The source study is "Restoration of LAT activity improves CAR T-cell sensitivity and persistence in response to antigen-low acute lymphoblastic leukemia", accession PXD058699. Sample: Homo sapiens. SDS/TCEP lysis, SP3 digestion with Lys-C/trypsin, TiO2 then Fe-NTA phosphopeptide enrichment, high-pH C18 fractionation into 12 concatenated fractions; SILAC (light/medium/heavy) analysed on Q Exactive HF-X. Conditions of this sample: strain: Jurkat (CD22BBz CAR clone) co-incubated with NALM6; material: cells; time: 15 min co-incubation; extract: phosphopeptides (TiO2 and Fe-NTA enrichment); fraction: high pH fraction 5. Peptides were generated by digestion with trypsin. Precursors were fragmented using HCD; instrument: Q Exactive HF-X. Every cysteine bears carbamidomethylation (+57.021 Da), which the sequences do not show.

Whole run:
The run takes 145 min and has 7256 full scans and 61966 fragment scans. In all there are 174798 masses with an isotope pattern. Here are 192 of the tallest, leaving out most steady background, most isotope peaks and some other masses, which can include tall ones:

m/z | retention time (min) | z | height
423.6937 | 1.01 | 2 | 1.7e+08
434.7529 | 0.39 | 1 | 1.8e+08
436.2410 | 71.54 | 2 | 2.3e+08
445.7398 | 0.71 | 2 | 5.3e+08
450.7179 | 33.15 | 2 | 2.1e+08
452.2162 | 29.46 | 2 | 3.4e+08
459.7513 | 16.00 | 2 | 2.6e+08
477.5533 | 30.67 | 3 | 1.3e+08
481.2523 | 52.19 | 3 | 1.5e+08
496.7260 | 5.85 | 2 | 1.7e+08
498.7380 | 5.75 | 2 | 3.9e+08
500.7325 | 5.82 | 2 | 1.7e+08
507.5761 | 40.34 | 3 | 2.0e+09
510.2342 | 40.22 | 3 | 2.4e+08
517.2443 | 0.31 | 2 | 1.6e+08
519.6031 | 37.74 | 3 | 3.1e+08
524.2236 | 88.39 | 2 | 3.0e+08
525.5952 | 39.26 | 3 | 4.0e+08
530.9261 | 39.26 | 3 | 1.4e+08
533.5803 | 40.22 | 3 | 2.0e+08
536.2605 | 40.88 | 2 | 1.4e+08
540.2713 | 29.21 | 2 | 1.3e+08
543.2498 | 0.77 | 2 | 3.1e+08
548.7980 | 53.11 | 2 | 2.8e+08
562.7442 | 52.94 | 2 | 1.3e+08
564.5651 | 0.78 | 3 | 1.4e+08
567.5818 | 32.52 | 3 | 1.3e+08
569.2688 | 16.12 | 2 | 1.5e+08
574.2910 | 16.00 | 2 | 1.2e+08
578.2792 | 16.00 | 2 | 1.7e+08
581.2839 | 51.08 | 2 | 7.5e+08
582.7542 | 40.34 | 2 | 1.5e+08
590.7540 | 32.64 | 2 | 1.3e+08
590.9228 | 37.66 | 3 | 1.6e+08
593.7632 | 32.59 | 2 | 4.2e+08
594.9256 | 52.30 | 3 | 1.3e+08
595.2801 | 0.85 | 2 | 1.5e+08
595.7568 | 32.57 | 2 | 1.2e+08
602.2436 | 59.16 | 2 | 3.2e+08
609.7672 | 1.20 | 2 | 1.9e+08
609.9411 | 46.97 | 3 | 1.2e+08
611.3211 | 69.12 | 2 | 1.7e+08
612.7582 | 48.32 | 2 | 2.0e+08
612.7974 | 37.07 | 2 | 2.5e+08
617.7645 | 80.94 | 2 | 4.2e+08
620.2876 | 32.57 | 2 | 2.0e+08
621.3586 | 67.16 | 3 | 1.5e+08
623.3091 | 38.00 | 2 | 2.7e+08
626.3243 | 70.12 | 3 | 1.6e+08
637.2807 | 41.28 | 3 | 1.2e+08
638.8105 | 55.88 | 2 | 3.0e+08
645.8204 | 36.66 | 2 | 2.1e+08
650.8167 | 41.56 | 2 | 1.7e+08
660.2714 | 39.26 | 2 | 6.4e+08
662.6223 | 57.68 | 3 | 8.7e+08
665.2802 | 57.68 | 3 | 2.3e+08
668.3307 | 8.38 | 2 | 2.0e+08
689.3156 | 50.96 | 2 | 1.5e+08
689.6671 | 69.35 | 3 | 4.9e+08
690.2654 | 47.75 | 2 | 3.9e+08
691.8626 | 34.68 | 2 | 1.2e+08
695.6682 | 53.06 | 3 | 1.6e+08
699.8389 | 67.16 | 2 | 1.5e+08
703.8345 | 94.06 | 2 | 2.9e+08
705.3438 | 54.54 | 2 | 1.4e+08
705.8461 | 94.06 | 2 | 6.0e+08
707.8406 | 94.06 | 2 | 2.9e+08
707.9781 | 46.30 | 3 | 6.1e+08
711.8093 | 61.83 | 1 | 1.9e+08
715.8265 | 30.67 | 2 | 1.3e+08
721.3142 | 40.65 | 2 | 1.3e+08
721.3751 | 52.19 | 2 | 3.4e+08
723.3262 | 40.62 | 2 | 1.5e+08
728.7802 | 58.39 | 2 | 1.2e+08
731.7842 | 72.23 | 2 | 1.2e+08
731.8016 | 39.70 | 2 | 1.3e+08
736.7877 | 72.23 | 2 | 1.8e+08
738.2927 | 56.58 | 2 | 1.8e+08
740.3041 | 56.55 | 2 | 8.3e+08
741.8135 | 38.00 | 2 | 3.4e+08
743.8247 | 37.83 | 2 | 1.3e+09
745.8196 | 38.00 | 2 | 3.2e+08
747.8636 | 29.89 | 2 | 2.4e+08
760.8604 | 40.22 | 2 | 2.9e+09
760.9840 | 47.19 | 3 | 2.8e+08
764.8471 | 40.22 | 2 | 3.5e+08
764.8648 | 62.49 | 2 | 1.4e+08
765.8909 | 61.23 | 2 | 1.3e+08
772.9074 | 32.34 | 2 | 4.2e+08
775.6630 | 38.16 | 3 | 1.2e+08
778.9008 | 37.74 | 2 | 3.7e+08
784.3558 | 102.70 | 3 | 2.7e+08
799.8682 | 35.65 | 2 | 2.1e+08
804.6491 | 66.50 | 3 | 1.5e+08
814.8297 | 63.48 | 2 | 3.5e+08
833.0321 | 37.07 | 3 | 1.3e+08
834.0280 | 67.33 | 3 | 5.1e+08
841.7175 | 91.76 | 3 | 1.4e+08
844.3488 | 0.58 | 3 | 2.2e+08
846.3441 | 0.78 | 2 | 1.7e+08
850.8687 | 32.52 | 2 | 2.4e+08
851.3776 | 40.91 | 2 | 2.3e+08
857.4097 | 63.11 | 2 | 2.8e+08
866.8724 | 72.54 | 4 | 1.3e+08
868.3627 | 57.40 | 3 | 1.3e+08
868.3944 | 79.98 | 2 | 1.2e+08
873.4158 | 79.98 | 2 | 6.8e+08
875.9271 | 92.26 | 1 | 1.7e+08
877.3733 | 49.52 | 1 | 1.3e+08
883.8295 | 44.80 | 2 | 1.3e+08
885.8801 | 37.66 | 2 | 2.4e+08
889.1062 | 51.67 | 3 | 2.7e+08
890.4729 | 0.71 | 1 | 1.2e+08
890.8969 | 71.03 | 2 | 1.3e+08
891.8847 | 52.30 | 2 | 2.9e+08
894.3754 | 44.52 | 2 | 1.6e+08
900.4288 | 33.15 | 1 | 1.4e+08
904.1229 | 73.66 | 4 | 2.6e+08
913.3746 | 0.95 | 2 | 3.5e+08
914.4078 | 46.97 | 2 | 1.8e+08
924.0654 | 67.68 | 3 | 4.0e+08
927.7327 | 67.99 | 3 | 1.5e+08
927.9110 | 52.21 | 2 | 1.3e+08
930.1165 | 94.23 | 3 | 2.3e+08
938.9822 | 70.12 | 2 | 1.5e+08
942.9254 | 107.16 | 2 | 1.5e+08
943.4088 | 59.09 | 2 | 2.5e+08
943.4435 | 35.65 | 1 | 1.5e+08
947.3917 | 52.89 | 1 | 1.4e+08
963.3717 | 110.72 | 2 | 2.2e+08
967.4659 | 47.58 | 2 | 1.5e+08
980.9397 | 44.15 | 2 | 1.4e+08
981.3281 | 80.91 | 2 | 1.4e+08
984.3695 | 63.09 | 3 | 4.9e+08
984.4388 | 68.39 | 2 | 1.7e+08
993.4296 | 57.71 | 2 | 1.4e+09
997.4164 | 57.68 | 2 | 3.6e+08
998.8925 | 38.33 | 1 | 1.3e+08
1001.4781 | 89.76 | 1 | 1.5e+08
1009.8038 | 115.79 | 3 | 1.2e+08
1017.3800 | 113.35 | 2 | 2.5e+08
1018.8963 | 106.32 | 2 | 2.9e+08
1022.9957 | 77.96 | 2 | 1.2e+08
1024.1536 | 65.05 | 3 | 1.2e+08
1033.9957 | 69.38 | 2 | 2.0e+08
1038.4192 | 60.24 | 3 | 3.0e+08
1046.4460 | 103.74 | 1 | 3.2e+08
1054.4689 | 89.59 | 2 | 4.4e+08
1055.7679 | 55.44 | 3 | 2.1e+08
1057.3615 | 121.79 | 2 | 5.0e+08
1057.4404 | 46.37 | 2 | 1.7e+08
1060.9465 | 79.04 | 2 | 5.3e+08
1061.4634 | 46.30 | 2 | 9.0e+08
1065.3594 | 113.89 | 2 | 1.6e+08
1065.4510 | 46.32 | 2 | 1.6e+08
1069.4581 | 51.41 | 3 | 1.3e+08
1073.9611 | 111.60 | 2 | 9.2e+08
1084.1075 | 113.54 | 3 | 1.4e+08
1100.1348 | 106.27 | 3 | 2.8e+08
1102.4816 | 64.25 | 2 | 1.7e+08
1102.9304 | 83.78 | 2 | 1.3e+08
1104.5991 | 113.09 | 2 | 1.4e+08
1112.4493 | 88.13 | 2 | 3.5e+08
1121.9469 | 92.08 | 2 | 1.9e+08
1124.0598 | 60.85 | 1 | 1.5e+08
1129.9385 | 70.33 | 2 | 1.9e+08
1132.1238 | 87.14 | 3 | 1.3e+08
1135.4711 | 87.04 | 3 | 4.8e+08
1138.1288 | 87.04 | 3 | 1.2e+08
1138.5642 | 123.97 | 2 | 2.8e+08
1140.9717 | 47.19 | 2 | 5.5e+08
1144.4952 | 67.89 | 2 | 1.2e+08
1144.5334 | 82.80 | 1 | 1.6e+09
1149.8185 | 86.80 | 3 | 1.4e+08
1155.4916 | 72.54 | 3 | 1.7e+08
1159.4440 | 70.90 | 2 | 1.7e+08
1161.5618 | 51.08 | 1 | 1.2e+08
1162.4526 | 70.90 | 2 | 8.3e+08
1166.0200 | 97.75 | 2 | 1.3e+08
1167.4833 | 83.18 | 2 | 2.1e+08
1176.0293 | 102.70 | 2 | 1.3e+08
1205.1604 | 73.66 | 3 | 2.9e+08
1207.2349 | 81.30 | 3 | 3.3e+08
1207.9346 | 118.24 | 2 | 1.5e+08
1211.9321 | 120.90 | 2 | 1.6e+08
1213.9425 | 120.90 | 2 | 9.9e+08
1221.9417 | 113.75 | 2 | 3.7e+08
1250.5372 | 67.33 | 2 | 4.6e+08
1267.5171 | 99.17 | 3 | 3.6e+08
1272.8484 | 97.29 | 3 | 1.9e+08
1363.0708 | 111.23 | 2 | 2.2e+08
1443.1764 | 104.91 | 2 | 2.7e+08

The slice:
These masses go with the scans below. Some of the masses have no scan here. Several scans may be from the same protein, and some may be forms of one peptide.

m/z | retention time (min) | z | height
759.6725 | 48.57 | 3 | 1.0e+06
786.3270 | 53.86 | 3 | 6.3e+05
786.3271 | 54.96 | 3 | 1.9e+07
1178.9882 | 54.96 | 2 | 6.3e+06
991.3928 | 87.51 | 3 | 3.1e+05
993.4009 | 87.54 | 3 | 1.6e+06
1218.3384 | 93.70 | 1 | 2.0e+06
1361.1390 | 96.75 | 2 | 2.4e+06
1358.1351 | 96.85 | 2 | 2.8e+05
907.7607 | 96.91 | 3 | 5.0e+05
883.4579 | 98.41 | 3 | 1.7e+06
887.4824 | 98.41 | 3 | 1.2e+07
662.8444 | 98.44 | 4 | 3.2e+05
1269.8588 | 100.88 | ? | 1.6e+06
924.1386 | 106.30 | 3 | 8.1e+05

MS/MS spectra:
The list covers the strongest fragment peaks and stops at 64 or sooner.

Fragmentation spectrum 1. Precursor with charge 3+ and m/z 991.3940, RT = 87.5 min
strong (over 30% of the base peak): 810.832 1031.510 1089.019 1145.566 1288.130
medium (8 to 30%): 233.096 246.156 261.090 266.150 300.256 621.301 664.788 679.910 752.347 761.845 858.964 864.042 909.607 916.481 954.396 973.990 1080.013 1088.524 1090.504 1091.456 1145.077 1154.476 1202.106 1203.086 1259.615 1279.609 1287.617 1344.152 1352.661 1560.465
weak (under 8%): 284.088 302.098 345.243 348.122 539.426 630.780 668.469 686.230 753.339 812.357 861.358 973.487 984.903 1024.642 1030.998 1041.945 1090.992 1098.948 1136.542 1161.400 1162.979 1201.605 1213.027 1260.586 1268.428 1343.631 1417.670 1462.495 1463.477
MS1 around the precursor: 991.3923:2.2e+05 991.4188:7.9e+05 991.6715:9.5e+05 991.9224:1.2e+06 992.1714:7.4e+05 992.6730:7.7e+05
Proposed sequence: SVS(ph)PVQDLDDDTPPS(ph)PAHSDMPYDAR [tentative, 50%]; or S(ph)VSPVQDLDDDTPPS(ph)PAHSDMPYDAR [tentative, 40%]
These differ only in where the modification sits.
Protein: Forkhead box protein N3 (FOXN3, O00409)
Ions assigned, taking the likeliest candidate: 246.156 = y2, 621.301 = y5, 752.347 = y6, 954.396 = y8, 1091.456 = y9, 810.832 = y14++, 861.358 = y15++, 664.788 = y12-H3PO4++, 761.845 = y14-H3PO4++, 812.357 = y15-H3PO4++, 984.903 = y18-H3PO4++, 1098.948 = y20-H3PO4++, 1162.979 = y21-H3PO4++

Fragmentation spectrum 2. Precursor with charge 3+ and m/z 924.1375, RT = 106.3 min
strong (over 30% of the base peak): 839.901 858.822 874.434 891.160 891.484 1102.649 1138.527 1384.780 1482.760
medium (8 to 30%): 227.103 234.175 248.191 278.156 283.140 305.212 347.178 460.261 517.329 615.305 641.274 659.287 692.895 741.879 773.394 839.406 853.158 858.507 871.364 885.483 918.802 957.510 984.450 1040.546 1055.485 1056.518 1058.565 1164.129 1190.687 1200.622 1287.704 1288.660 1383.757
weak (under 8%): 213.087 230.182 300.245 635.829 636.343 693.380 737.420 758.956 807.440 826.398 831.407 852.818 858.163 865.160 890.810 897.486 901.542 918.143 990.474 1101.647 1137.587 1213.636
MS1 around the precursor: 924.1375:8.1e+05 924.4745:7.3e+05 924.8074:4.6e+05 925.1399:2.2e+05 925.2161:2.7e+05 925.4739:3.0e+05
Proposed sequence: R(+6)DS(ph)ITPDIATK(+4)PGQPLFLDSIS(ph)PK(+4) [leaning, 70%]; or R(+6)DS(ph)ITPDIATK(+4)PGQPLFLDS(ph)ISPK(+4) [doubtful, 25%]
These differ only in where the modification sits.
Protein: Zinc finger protein 800 (ZNF800, Q2TB10)
Ions assigned, taking the likeliest candidate: 248.191 = y2, 615.305 = y5, 990.474 = y8, 1200.622 = y10, 1482.760 = y13, 741.879 = y13++, 278.156 = b2, 659.287 = b5, 871.364 = b7, 984.450 = b8, 1055.485 = b9, 1288.660 = b11, 230.182 = y2-H2O, 517.329 = y5-H3PO4, 826.398 = y7-NH3, 1102.649 = y10-H3PO4, 1384.780 = y13-H3PO4, 692.895 = y13-H3PO4++, 758.956 = y14-H3PO4++, 901.542 = y17-H3PO4++, 347.178 = b3-H3PO4, 460.261 = b4-H3PO4, 641.274 = b5-H2O, 773.394 = b7-H3PO4, 957.510 = b9-H3PO4, 1058.565 = b10-H3PO4, 1138.527 = b10-H2O, 1190.687 = b11-H3PO4, 635.829 = b11-H2O++, 891.484 = precursor-H3PO4+++, 918.143 = precursor-H2O+++, 213.087 = internal-PD, 234.175 = internal-TK(+4), 283.140 = internal-PGQ, 305.212 = internal-ATK(+4)

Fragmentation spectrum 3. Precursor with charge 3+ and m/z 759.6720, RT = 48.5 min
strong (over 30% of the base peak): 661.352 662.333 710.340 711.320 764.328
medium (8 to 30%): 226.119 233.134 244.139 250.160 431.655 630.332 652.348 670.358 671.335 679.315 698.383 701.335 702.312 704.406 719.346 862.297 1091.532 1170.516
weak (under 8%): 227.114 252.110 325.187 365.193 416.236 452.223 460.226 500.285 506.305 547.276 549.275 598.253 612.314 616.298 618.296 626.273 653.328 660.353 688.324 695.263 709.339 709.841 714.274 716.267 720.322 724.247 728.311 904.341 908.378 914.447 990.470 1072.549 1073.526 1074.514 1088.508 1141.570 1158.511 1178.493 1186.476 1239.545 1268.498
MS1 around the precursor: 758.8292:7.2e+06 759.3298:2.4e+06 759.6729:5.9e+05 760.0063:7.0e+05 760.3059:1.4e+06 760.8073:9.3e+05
Proposed sequence: NHLSPQQGGATPQVPS(ph)PCCR(+6) [leaning, 80%]
Protein: Sentrin-specific protease 3 (SENP3, Q9H4L4), if the peptide is right
Ions assigned: 598.253 = y4, 862.297 = y6, 431.655 = y6++, 1186.476 = y9, 252.110 = b2, 365.193 = b3, 452.223 = b4, 549.275 = b5, 460.226 = b9++, 990.470 = b10, 1091.532 = b11, 764.328 = y6-H3PO4, 1088.508 = y9-H3PO4, 1073.526 = b11-H2O, 1074.514 = b11-NH3

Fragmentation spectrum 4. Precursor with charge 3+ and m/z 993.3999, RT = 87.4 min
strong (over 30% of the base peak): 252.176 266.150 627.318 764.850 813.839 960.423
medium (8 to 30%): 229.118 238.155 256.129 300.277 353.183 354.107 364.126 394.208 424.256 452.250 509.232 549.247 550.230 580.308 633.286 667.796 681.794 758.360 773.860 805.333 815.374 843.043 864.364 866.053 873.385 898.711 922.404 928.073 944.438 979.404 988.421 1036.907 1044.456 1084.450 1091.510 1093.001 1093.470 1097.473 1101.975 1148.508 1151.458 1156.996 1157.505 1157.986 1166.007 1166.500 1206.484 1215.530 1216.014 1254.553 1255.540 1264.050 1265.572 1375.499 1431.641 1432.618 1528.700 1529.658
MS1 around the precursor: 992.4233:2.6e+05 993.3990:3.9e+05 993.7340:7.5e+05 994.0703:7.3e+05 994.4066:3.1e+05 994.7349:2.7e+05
Proposed sequence: SVS(ph)PVQDLDDDTPPS(ph)PAHSDMPYDAR(+6) [leaning, 70%]; or S(ph)VSPVQDLDDDTPPS(ph)PAHSDMPYDAR(+6) [doubtful, 25%]
These differ only in where the modification sits.
Protein: Forkhead box protein N3 (FOXN3, O00409)
Ions assigned, taking the likeliest candidate: 252.176 = y2, 627.318 = y5, 758.360 = y6, 873.385 = y7, 960.423 = y8, 1097.473 = y9, 549.247 = y9++, 1265.572 = y11, 633.286 = y11++, 813.839 = y14++, 864.364 = y15++, 979.404 = y17++, 1036.907 = y18++, 354.107 = b3, 550.230 = b5, 667.796 = y12-H3PO4++, 1431.641 = y13-H3PO4, 1528.700 = y14-H3PO4, 764.850 = y14-H3PO4++, 805.333 = y14-NH3++, 815.374 = y15-H3PO4++, 1044.456 = y19-H3PO4++, 1084.450 = y19-H2O++, 1101.975 = y20-H3PO4++, 1166.007 = y21-H3PO4++, 1206.484 = y21-NH3++, 1215.530 = y22-H3PO4++, 1264.050 = y23-H3PO4++, 256.129 = b3-H3PO4, 353.183 = b4-H3PO4, 452.250 = b5-H3PO4, 580.308 = b6-H3PO4, 1254.553 = b12-H3PO4, 229.118 = internal-DL, 364.126 = internal-VS(ph)P, 1166.500 = y21-H3PO4++ 13C

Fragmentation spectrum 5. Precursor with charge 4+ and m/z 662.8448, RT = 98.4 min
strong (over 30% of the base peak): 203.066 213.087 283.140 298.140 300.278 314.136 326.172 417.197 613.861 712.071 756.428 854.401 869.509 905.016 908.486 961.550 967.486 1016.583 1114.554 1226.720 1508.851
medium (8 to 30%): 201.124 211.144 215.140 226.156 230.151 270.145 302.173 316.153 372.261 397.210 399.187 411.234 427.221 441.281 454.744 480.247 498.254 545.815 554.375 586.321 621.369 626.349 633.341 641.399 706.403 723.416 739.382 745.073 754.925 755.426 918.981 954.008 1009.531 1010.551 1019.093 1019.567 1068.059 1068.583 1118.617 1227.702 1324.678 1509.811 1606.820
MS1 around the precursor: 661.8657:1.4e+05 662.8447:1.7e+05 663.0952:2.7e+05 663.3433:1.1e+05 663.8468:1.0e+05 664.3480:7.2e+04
Proposed sequence: DSITPDIATKPGQPLFLDSIS(ph)PKK [fairly confident, 95%]
Protein: Zinc finger protein 800 (ZNF800, Q2TB10)
Ions assigned: 372.261 = y3, 739.382 = y6, 854.401 = y7, 967.486 = y8, 1114.554 = y9, 1606.820 = y14, 954.008 = y17++, 1010.551 = y18++, 1068.059 = y19++, 203.066 = b2, 316.153 = b3, 417.197 = b4, 1324.678 = b13, 441.281 = y4-H3PO4, 641.399 = y6-H3PO4, 756.428 = y7-H3PO4, 869.509 = y8-H3PO4, 1016.583 = y9-H3PO4, 1226.720 = y11-H3PO4, 613.861 = y11-H3PO4++, 706.403 = y13-H3PO4++, 1508.851 = y14-H3PO4, 754.925 = y14-H3PO4++, 905.016 = y17-H3PO4++, 961.550 = y18-H3PO4++, 298.140 = b3-H2O, 399.187 = b4-H2O, 201.124 = internal-SI, 211.144 = internal-PL, 213.087 = internal-PD, 215.140 = internal-IT, 226.156 = internal-KP, 230.151 = internal-TK, 283.140 = internal-PGQ, 302.173 = internal-SIT, 314.136 = internal-TPD, 326.172 = internal-PDI, 397.210 = internal-PDIA, 411.234 = internal-KPGQ, 427.221 = internal-ITPD, 498.254 = internal-PDIAT, 586.321 = internal-PLFLD, 626.349 = internal-PDIATK, 755.426 = y14-H3PO4++ 13C

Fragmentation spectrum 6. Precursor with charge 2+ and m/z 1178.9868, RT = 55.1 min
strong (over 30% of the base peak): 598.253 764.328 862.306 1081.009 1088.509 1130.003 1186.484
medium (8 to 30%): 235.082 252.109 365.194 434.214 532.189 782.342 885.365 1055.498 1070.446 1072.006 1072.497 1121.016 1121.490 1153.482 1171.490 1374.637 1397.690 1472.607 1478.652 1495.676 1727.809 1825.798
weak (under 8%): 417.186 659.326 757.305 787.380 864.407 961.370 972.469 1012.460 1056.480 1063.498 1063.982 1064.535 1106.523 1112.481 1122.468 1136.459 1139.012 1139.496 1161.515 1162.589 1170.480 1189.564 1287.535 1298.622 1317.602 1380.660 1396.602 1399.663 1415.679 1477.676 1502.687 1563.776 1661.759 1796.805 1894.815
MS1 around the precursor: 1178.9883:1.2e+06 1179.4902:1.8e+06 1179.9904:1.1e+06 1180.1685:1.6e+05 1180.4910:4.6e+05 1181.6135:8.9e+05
Proposed sequence: NHLS(ph)PQQGGATPQVPS(ph)PCCR(+6) [confident, 99%]
Protein: Sentrin-specific protease 3 (SENP3, Q9H4L4)
Ions assigned: 598.253 = y4, 862.306 = y6, 961.370 = y7, 1186.484 = y9, 1287.535 = y10, 1472.607 = y13, 1825.798 = y16, 252.109 = b2, 365.194 = b3, 532.189 = b4, 757.305 = b6, 885.365 = b7, 1070.446 = b10, 1171.490 = b11, 1396.602 = b13, 1495.676 = b14, 764.328 = y6-H3PO4, 1088.509 = y9-H3PO4, 1189.564 = y10-H3PO4, 1317.602 = y12-H3PO4, 1374.637 = y13-H3PO4, 1502.687 = y14-H3PO4, 1727.809 = y16-H3PO4, 864.407 = y16-H3PO4++, 1894.815 = y17-H3PO4, 235.082 = b2-NH3, 434.214 = b4-H3PO4, 659.326 = b6-H3PO4, 787.380 = b7-H3PO4, 972.469 = b10-H3PO4, 1153.482 = b11-H2O, 1298.622 = b13-H3PO4, 1397.690 = b14-H3PO4, 1478.652 = b14-NH3, 1661.759 = b16-H3PO4, 1130.003 = precursor-H3PO4++, 1170.480 = precursor-NH3++

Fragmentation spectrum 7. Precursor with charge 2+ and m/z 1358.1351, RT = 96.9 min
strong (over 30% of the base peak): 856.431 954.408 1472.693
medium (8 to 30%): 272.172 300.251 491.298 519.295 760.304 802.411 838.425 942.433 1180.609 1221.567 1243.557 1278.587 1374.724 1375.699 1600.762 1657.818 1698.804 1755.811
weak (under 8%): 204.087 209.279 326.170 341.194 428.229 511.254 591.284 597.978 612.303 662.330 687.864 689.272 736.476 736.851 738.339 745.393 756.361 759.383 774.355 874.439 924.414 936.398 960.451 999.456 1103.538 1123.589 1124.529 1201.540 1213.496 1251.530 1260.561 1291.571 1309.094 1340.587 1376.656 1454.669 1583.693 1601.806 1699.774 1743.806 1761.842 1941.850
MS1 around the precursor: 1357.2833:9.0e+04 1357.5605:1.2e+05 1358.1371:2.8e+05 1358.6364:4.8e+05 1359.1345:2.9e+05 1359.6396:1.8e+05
Proposed sequence: ETIQGTGSWGPEPPGPGIPPAYSS(ph)PR [fairly confident, 90%]
Protein: Sentrin-specific protease 3 (SENP3, Q9H4L4)
Ions assigned: 272.172 = y2, 689.272 = y5, 760.304 = y6, 954.408 = y8, 1124.529 = y10, 1221.567 = y11, 1278.587 = y12, 1472.693 = y14, 736.851 = y14++, 1698.804 = y16, 1755.811 = y17, 774.355 = b8, 960.451 = b9, 1243.557 = b12, 1761.842 = b18, 341.194 = y3-H3PO4, 428.229 = y4-H3PO4, 591.284 = y5-H3PO4, 662.330 = y6-H3PO4, 759.383 = y7-H3PO4, 856.431 = y8-H3PO4, 936.398 = y8-H2O, 1123.589 = y11-H3PO4, 1180.609 = y12-H3PO4, 1374.724 = y14-H3PO4, 1454.669 = y14-H2O, 687.864 = y14-H3PO4++, 1657.818 = y17-H3PO4, 326.170 = b3-H2O, 511.254 = b5-H2O, 612.303 = b6-H2O, 756.361 = b8-H2O, 942.433 = b9-H2O, 999.456 = b10-H2O, 519.295 = internal-PPGPGI

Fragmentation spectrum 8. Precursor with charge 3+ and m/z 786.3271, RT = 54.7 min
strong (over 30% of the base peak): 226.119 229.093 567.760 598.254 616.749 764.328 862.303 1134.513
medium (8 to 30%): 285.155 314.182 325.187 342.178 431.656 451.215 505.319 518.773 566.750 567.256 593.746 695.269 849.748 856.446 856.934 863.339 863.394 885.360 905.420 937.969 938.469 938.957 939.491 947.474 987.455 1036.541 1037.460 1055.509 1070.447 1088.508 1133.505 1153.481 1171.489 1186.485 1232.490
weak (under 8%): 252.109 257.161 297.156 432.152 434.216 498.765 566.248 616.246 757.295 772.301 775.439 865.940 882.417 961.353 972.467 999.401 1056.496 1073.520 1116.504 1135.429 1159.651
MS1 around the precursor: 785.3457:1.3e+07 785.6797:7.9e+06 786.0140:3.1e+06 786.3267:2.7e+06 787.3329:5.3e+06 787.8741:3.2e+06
Same neutral mass as scan 6, in a different charge state and at about the same time. Recurring here: that scan's b2, b6, b7, b10, b11, y4, y6 and y9.
Proposed sequence: NHLS(ph)PQQGGATPQVPS(ph)PCCR(+6) [confident, 99%]
Protein: Sentrin-specific protease 3 (SENP3, Q9H4L4)
Ions assigned: 598.254 = y4, 862.303 = y6, 431.656 = y6++, 1186.485 = y9, 593.746 = y9++, 252.109 = b2, 757.295 = b6, 885.360 = b7, 999.401 = b9, 1070.447 = b10, 1171.489 = b11, 764.328 = y6-H3PO4, 863.394 = y7-H3PO4, 1088.508 = y9-H3PO4, 434.216 = b4-H3PO4, 451.215 = b9-H3PO4++, 972.467 = b10-H3PO4, 1073.520 = b11-H3PO4, 1153.481 = b11-H2O, 325.187 = internal-PQV

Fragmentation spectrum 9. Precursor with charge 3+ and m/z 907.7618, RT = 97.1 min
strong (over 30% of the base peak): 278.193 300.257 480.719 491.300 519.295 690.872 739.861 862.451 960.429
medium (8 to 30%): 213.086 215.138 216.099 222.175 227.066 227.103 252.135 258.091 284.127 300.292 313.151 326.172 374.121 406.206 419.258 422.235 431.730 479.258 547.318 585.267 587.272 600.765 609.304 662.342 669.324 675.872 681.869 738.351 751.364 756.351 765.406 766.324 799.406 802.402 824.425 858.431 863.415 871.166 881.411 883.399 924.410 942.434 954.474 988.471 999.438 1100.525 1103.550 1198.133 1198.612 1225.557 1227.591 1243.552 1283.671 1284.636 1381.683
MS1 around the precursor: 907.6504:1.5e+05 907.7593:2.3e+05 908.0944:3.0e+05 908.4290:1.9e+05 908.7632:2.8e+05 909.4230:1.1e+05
Against scan 7, the neutral mass is about 6.01 Da heavier. Shared peaks include that scan's b12. Shifted by that mass, divided by the ion's charge: that scan's y6 to 766.324, y11 to 1227.591, y14++ to 739.861.
Proposed sequence: ETIQGTGSWGPEPPGPGIPPAYSS(ph)PR(+6) [leaning, 80%]; or ETIQGTGSWGPEPPGPGIPPAYS(ph)SPR(+6) [doubtful, 10%]
These differ only in where the modification sits.
Protein: Sentrin-specific protease 3 (SENP3, Q9H4L4)
Ions assigned, taking the likeliest candidate: 278.193 = y2, 766.324 = y6, 480.719 = y8++, 1227.591 = y11, 1381.683 = y13, 739.861 = y14++, 881.411 = y17++, 1243.552 = b12, 765.406 = y7-H3PO4, 862.451 = y8-H3PO4, 431.730 = y8-H3PO4++, 1283.671 = y13-H3PO4, 690.872 = y14-H3PO4++, 213.086 = b2-H2O, 326.172 = b3-H2O, 669.324 = b7-H2O, 756.351 = b8-H2O, 942.434 = b9-H2O, 1225.557 = b12-H2O, 215.138 = internal-TI, 216.099 = internal-GTG, 227.103 = internal-PE, 252.135 = internal-PPG, 284.127 = internal-GPE, 406.206 = internal-PPGPG, 519.295 = internal-PPGPGI

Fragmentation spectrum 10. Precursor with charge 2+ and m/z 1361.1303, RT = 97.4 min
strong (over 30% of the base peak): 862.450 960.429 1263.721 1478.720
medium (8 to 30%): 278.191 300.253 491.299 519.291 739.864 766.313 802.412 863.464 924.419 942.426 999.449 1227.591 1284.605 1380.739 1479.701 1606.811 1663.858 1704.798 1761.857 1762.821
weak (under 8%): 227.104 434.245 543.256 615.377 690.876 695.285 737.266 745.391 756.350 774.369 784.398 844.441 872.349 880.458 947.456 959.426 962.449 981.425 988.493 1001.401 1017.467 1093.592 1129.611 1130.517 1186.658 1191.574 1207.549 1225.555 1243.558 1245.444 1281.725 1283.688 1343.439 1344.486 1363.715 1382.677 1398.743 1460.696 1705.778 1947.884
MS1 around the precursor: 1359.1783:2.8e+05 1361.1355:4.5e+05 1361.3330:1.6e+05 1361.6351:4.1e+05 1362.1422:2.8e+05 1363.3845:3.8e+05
Against scan 7, the neutral mass is about 5.99 Da heavier. Shared peaks include that scan's b8, b9, b12 and b18. Shifted by that mass: that scan's y6 to 766.313, y10 to 1130.517, y12 to 1284.605, y16 to 1704.798.
Proposed sequence: ETIQGTGSWGPEPPGPGIPPAYSS(ph)PR(+6) [fairly confident, 90%]; or ETIQGTGSWGPEPPGPGIPPAYS(ph)SPR(+6) [doubtful, 5%]
These differ only in where the modification sits.
Protein: Sentrin-specific protease 3 (SENP3, Q9H4L4)
Ions assigned, taking the likeliest candidate: 278.191 = y2, 695.285 = y5, 766.313 = y6, 1130.517 = y10, 1227.591 = y11, 1284.605 = y12, 1478.720 = y14, 739.864 = y14++, 1704.798 = y16, 1947.884 = y18, 774.369 = b8, 960.429 = b9, 1017.467 = b10, 1243.558 = b12, 1761.857 = b18, 434.245 = y4-H3PO4, 862.450 = y8-H3PO4, 1129.611 = y11-H3PO4, 1283.688 = y13-H3PO4, 1380.739 = y14-H3PO4, 1460.696 = y14-H2O, 690.876 = y14-H3PO4++, 1606.811 = y16-H3PO4, 1663.858 = y17-H3PO4, 756.350 = b8-H2O, 942.426 = b9-H2O, 999.449 = b10-H2O, 1225.555 = b12-H2O, 227.104 = internal-PE, 519.291 = internal-PPGPGI

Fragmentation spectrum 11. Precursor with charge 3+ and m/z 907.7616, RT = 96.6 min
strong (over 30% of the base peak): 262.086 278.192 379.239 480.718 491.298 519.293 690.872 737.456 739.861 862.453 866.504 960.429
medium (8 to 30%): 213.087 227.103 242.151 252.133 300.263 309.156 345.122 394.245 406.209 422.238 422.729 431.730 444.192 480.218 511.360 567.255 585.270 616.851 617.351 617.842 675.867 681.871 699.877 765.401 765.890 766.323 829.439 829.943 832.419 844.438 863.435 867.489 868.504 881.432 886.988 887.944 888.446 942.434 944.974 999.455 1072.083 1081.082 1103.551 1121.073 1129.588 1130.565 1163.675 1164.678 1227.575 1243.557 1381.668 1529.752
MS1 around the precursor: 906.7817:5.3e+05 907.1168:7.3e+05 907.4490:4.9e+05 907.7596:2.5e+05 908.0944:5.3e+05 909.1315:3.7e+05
Same neutral mass as scan 10, in a different charge state. Recurring here: that scan's b9, b12, y2, y6, y11 and y14++.
Proposed sequence: ETIQGTGSWGPEPPGPGIPPAYSS(ph)PR(+6) [leaning, 80%]; or ETIQGTGSWGPEPPGPGIPPAYS(ph)SPR(+6) [doubtful, 10%]
These differ only in where the modification sits.
Protein: Sentrin-specific protease 3 (SENP3, Q9H4L4)
Ions assigned, taking the likeliest candidate: 278.192 = y2, 766.323 = y6, 480.718 = y8++, 1227.575 = y11, 1381.668 = y13, 739.861 = y14++, 881.432 = y17++, 960.429 = b9, 1243.557 = b12, 765.401 = y7-H3PO4, 862.453 = y8-H3PO4, 431.730 = y8-H3PO4++, 690.872 = y14-H3PO4++, 832.419 = y17-H3PO4++, 213.087 = b2-H2O, 942.434 = b9-H2O, 999.455 = b10-H2O, 227.103 = internal-PE, 242.151 = internal-IQ, 252.133 = internal-PPG, 309.156 = internal-PGPG, 406.209 = internal-PPGPG, 422.238 = internal-PGPGI, 519.293 = internal-PPGPGI

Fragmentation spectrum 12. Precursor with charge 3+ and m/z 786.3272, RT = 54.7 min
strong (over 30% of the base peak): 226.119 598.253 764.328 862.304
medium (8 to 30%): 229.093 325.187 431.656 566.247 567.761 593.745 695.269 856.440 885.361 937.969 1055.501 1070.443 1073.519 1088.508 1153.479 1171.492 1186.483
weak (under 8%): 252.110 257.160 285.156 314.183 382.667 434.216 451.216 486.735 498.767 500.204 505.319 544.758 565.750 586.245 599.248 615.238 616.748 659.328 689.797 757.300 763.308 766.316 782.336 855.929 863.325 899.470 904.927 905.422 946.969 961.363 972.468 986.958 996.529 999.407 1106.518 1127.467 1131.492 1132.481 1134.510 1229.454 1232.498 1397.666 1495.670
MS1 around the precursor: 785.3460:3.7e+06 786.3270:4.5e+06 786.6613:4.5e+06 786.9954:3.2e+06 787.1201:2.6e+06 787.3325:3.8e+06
Same precursor as scan 8 and at about the same time. Shared peaks include scan 8's b9, b10, b11, y4, y6, y6++, y9 and y9++.
Proposed sequence: NHLS(ph)PQQGGATPQVPS(ph)PCCR(+6) [confident, 99%]
Protein: Sentrin-specific protease 3 (SENP3, Q9H4L4)
Ions assigned: 598.253 = y4, 862.304 = y6, 431.656 = y6++, 1186.483 = y9, 593.745 = y9++, 252.110 = b2, 757.300 = b6, 885.361 = b7, 999.407 = b9, 500.204 = b9++, 1070.443 = b10, 1171.492 = b11, 586.245 = b11++, 1495.670 = b14, 764.328 = y6-H3PO4, 382.667 = y6-H3PO4++, 1088.508 = y9-H3PO4, 544.758 = y9-H3PO4++, 434.216 = b4-H3PO4, 659.328 = b6-H3PO4, 451.216 = b9-H3PO4++, 972.468 = b10-H3PO4, 486.735 = b10-H3PO4++, 1073.519 = b11-H3PO4, 1153.479 = b11-H2O, 689.797 = b13-H2O++, 226.119 = internal-PQ, 325.187 = internal-PQV

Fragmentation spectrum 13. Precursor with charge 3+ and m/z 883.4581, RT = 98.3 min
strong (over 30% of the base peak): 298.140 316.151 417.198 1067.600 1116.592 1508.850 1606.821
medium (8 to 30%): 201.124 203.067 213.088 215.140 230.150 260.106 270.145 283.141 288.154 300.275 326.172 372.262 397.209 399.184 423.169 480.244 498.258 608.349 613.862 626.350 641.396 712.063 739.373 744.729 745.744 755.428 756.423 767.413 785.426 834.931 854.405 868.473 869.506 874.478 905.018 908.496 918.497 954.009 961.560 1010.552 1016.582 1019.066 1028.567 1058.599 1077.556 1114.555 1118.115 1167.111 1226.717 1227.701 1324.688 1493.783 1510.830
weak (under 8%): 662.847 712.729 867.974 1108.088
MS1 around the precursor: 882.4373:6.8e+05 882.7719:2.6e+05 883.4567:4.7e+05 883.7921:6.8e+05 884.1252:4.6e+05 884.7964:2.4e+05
Same neutral mass as scan 5, at another charge and at about the same time. Recurring here: that scan's b13, y3, y6, y7, y9, y14, y17++ and y18++.
Proposed sequence: DSITPDIATKPGQPLFLDSIS(ph)PKK [fairly confident, 85%]; or DSITPDIATKPGQPLFLDS(ph)ISPKK [doubtful, 10%]
These differ only in where the modification sits.
Protein: Zinc finger protein 800 (ZNF800, Q2TB10)
Ions assigned, taking the likeliest candidate: 372.262 = y3, 739.373 = y6, 854.405 = y7, 1114.555 = y9, 1606.821 = y14, 867.974 = y15++, 918.497 = y16++, 954.009 = y17++, 1010.552 = y18++, 1116.592 = y20++, 1167.111 = y21++, 203.067 = b2, 316.151 = b3, 417.198 = b4, 1324.688 = b13, 662.847 = b13++, 641.396 = y6-H3PO4, 756.423 = y7-H3PO4, 869.506 = y8-H3PO4, 1016.582 = y9-H3PO4, 1226.717 = y11-H3PO4, 613.862 = y11-H3PO4++, 1508.850 = y14-H3PO4, 905.018 = y17-H3PO4++, 961.560 = y18-H3PO4++, 1019.066 = y19-H3PO4++, 1067.600 = y20-H3PO4++, 1108.088 = y20-NH3++, 1118.115 = y21-H3PO4++, 298.140 = b3-H2O, 399.184 = b4-H2O, 288.154 = a3, 201.124 = internal-SI, 213.088 = internal-PD, 215.140 = internal-IT, 230.150 = internal-TK, 283.141 = internal-PGQ, 326.172 = internal-PDI, 397.209 = internal-PDIA, 498.258 = internal-PDIAT, 626.350 = internal-PDIATK, 868.473 = y15++ 13C

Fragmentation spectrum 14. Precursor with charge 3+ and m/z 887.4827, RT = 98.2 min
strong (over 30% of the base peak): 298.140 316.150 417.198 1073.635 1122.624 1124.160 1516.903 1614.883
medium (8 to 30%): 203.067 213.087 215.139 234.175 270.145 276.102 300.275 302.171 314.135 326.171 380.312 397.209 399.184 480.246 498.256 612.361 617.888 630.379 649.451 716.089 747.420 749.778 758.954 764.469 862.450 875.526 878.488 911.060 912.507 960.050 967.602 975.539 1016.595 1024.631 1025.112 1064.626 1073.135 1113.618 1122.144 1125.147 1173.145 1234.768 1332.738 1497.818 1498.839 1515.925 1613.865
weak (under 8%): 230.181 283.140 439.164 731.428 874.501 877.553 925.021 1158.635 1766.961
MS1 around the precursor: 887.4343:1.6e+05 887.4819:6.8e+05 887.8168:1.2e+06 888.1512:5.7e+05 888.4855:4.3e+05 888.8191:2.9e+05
Compared with scan 13, this peptide measures about 12.07 Da heavier. Shared peaks include scan 13's b2, b3 and b4. Moved by the same mass, divided by the ion's charge: that scan's y17++ to 960.050, y18++ to 1016.595, y21++ to 1173.145.
Proposed sequence: DSITPDIATK(+4)PGQPLFLDSIS(ph)PK(+4)K(+4) [leaning, 80%]; or DSITPDIATK(+4)PGQPLFLDS(ph)ISPK(+4)K(+4) [doubtful, 20%]
These differ only in where the modification sits.
Protein: Zinc finger protein 800 (ZNF800, Q2TB10)
Ions assigned, taking the likeliest candidate: 380.312 = y3, 747.420 = y6, 862.450 = y7, 975.539 = y8, 1122.624 = y9, 1332.738 = y11, 1614.883 = y14, 960.050 = y17++, 1016.595 = y18++, 1173.145 = y21++, 203.067 = b2, 316.150 = b3, 417.198 = b4, 649.451 = y6-H3PO4, 764.469 = y7-H3PO4, 877.553 = y8-H3PO4, 1024.631 = y9-H3PO4, 1234.768 = y11-H3PO4, 617.888 = y11-H3PO4++, 1516.903 = y14-H3PO4, 758.954 = y14-H3PO4++, 875.526 = y16-H3PO4++, 911.060 = y17-H3PO4++, 967.602 = y18-H3PO4++, 1025.112 = y19-H3PO4++, 1073.635 = y20-H3PO4++, 1113.618 = y20-H2O++, 1124.160 = y21-H3PO4++, 298.140 = b3-H2O, 399.184 = b4-H2O, 213.087 = internal-PD, 215.139 = internal-IT, 230.181 = internal-K(+4)P, 234.175 = internal-TK(+4), 283.140 = internal-PGQ, 302.171 = internal-SIT, 314.135 = internal-TPD, 326.171 = internal-PDI, 397.209 = internal-PDIA, 498.256 = internal-PDIAT, 630.379 = internal-PDIATK(+4)

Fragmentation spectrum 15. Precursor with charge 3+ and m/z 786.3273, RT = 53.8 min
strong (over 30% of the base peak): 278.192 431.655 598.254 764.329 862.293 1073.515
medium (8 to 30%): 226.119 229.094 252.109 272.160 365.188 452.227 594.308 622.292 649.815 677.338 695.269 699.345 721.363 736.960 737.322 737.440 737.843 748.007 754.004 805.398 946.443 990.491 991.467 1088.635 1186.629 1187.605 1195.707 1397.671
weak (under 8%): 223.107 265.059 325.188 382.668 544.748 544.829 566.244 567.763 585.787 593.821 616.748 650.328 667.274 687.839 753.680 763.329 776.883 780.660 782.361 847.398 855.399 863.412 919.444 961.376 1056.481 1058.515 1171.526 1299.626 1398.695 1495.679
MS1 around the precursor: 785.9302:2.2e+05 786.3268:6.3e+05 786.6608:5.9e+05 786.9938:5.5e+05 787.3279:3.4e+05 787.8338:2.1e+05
The same precursor as scan 12. A modification may sit on another residue here, which would move the fragments between the two sites. Shared peaks include that scan's b2, b14, y4, y6 and y6++.
Proposed sequence: NHLSPQQGGAT(ph)PQVPS(ph)PCCR(+6) [confident, 99%]
Protein: Sentrin-specific protease 3 (SENP3, Q9H4L4)
Ions assigned: 598.254 = y4, 862.293 = y6, 431.655 = y6++, 961.376 = y7, 252.109 = b2, 365.188 = b3, 452.227 = b4, 677.338 = b6, 805.398 = b7, 919.444 = b9, 990.491 = b10, 1495.679 = b14, 667.274 = y5-H3PO4, 764.329 = y6-H3PO4, 382.668 = y6-H3PO4++, 863.412 = y7-H3PO4, 991.467 = y8-H3PO4, 1073.515 = b11-H3PO4, 585.787 = b12-H3PO4++, 649.815 = b13-H3PO4++, 699.345 = b14-H3PO4++, 753.680 = precursor-H3PO4+++, 780.660 = precursor-NH3+++, 226.119 = internal-PQ, 265.059 = internal-PS(ph), 325.188 = internal-PQV

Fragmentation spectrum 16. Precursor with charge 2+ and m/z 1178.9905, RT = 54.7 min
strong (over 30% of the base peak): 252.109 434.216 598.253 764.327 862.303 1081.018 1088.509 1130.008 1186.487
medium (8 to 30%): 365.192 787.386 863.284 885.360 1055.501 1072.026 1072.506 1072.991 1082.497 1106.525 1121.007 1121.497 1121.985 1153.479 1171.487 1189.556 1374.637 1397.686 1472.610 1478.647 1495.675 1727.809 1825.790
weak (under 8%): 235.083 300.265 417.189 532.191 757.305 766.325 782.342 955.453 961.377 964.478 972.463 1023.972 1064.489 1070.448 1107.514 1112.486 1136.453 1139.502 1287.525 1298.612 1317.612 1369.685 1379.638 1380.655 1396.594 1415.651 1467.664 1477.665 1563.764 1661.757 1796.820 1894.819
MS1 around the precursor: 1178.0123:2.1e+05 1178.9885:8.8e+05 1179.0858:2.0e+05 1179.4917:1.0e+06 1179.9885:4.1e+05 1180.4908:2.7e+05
Same neutral mass as scan 15, at another charge. A modification may sit on another residue here, which would move the fragments between the two sites. Shared peaks include scan 15's b2, b3, b14, y4, y6 and y7.
Proposed sequence: NHLS(ph)PQQGGATPQVPS(ph)PCCR(+6) [confident, 99%]
Protein: Sentrin-specific protease 3 (SENP3, Q9H4L4)
Ions assigned: 598.253 = y4, 862.303 = y6, 961.377 = y7, 1186.487 = y9, 1287.525 = y10, 1472.610 = y13, 1825.790 = y16, 1121.985 = y19++, 252.109 = b2, 365.192 = b3, 532.191 = b4, 757.305 = b6, 885.360 = b7, 1070.448 = b10, 1171.487 = b11, 1396.594 = b13, 1495.675 = b14, 764.327 = y6-H3PO4, 1088.509 = y9-H3PO4, 1189.556 = y10-H3PO4, 1317.612 = y12-H3PO4, 1374.637 = y13-H3PO4, 1727.809 = y16-H3PO4, 1894.819 = y17-H3PO4, 1072.991 = y19-H3PO4++, 235.083 = b2-NH3, 434.216 = b4-H3PO4, 787.386 = b7-H3PO4, 972.463 = b10-H3PO4, 1153.479 = b11-H2O, 1298.612 = b13-H3PO4, 1397.686 = b14-H3PO4, 1477.665 = b14-H2O, 1478.647 = b14-NH3, 1661.757 = b16-H3PO4, 1130.008 = precursor-H3PO4++

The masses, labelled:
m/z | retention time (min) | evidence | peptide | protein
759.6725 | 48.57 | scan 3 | NHLSPQQGGATPQVPS(ph)PCCR(+6) (uncertain) | SENP3, if the peptide is right
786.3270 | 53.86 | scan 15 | NHLSPQQGGAT(ph)PQVPS(ph)PCCR(+6) | SENP3
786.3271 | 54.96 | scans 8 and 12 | NHLS(ph)PQQGGATPQVPS(ph)PCCR(+6) | SENP3
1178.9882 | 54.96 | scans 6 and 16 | NHLS(ph)PQQGGATPQVPS(ph)PCCR(+6) | SENP3
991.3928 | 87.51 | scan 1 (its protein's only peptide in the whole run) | SVS(ph)PVQDLDDDTPPS(ph)PAHSDMPYDAR (site uncertain) | FOXN3 (rests on one peptide)
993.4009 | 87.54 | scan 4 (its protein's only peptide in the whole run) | SVS(ph)PVQDLDDDTPPS(ph)PAHSDMPYDAR(+6) (site uncertain) | FOXN3 (rests on one peptide)
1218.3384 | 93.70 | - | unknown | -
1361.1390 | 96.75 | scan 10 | ETIQGTGSWGPEPPGPGIPPAYSS(ph)PR(+6) (site uncertain) | SENP3
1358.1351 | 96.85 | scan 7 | ETIQGTGSWGPEPPGPGIPPAYSS(ph)PR | SENP3
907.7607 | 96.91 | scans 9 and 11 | ETIQGTGSWGPEPPGPGIPPAYSS(ph)PR(+6) (site uncertain) | SENP3
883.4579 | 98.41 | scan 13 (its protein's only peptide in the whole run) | DSITPDIATKPGQPLFLDSIS(ph)PKK (site uncertain) | ZNF800 (rests on one peptide)
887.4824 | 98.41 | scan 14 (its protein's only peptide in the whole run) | DSITPDIATK(+4)PGQPLFLDSIS(ph)PK(+4)K(+4) (site uncertain) | ZNF800 (rests on one peptide)
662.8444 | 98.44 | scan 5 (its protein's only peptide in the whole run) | DSITPDIATKPGQPLFLDSIS(ph)PKK | ZNF800 (rests on one peptide)
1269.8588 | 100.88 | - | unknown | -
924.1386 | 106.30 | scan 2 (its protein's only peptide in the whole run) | R(+6)DS(ph)ITPDIATK(+4)PGQPLFLDSIS(ph)PK(+4) (site uncertain) | ZNF800 (rests on one peptide)

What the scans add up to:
- Scans 2, 5, 13 and 14: 2 peptides of Zinc finger protein 800 (ZNF800, Q2TB10). These scans cover residues 315-339 of its 664 residues.
- Scans 6, 7, 8, 9, 10, 11, 12, 15 and 16: 2 peptides of Sentrin-specific protease 3 (SENP3, Q9H4L4). These scans cover residues 3-28 and 166-185 of its 574 residues. Scan 3 may belong here too.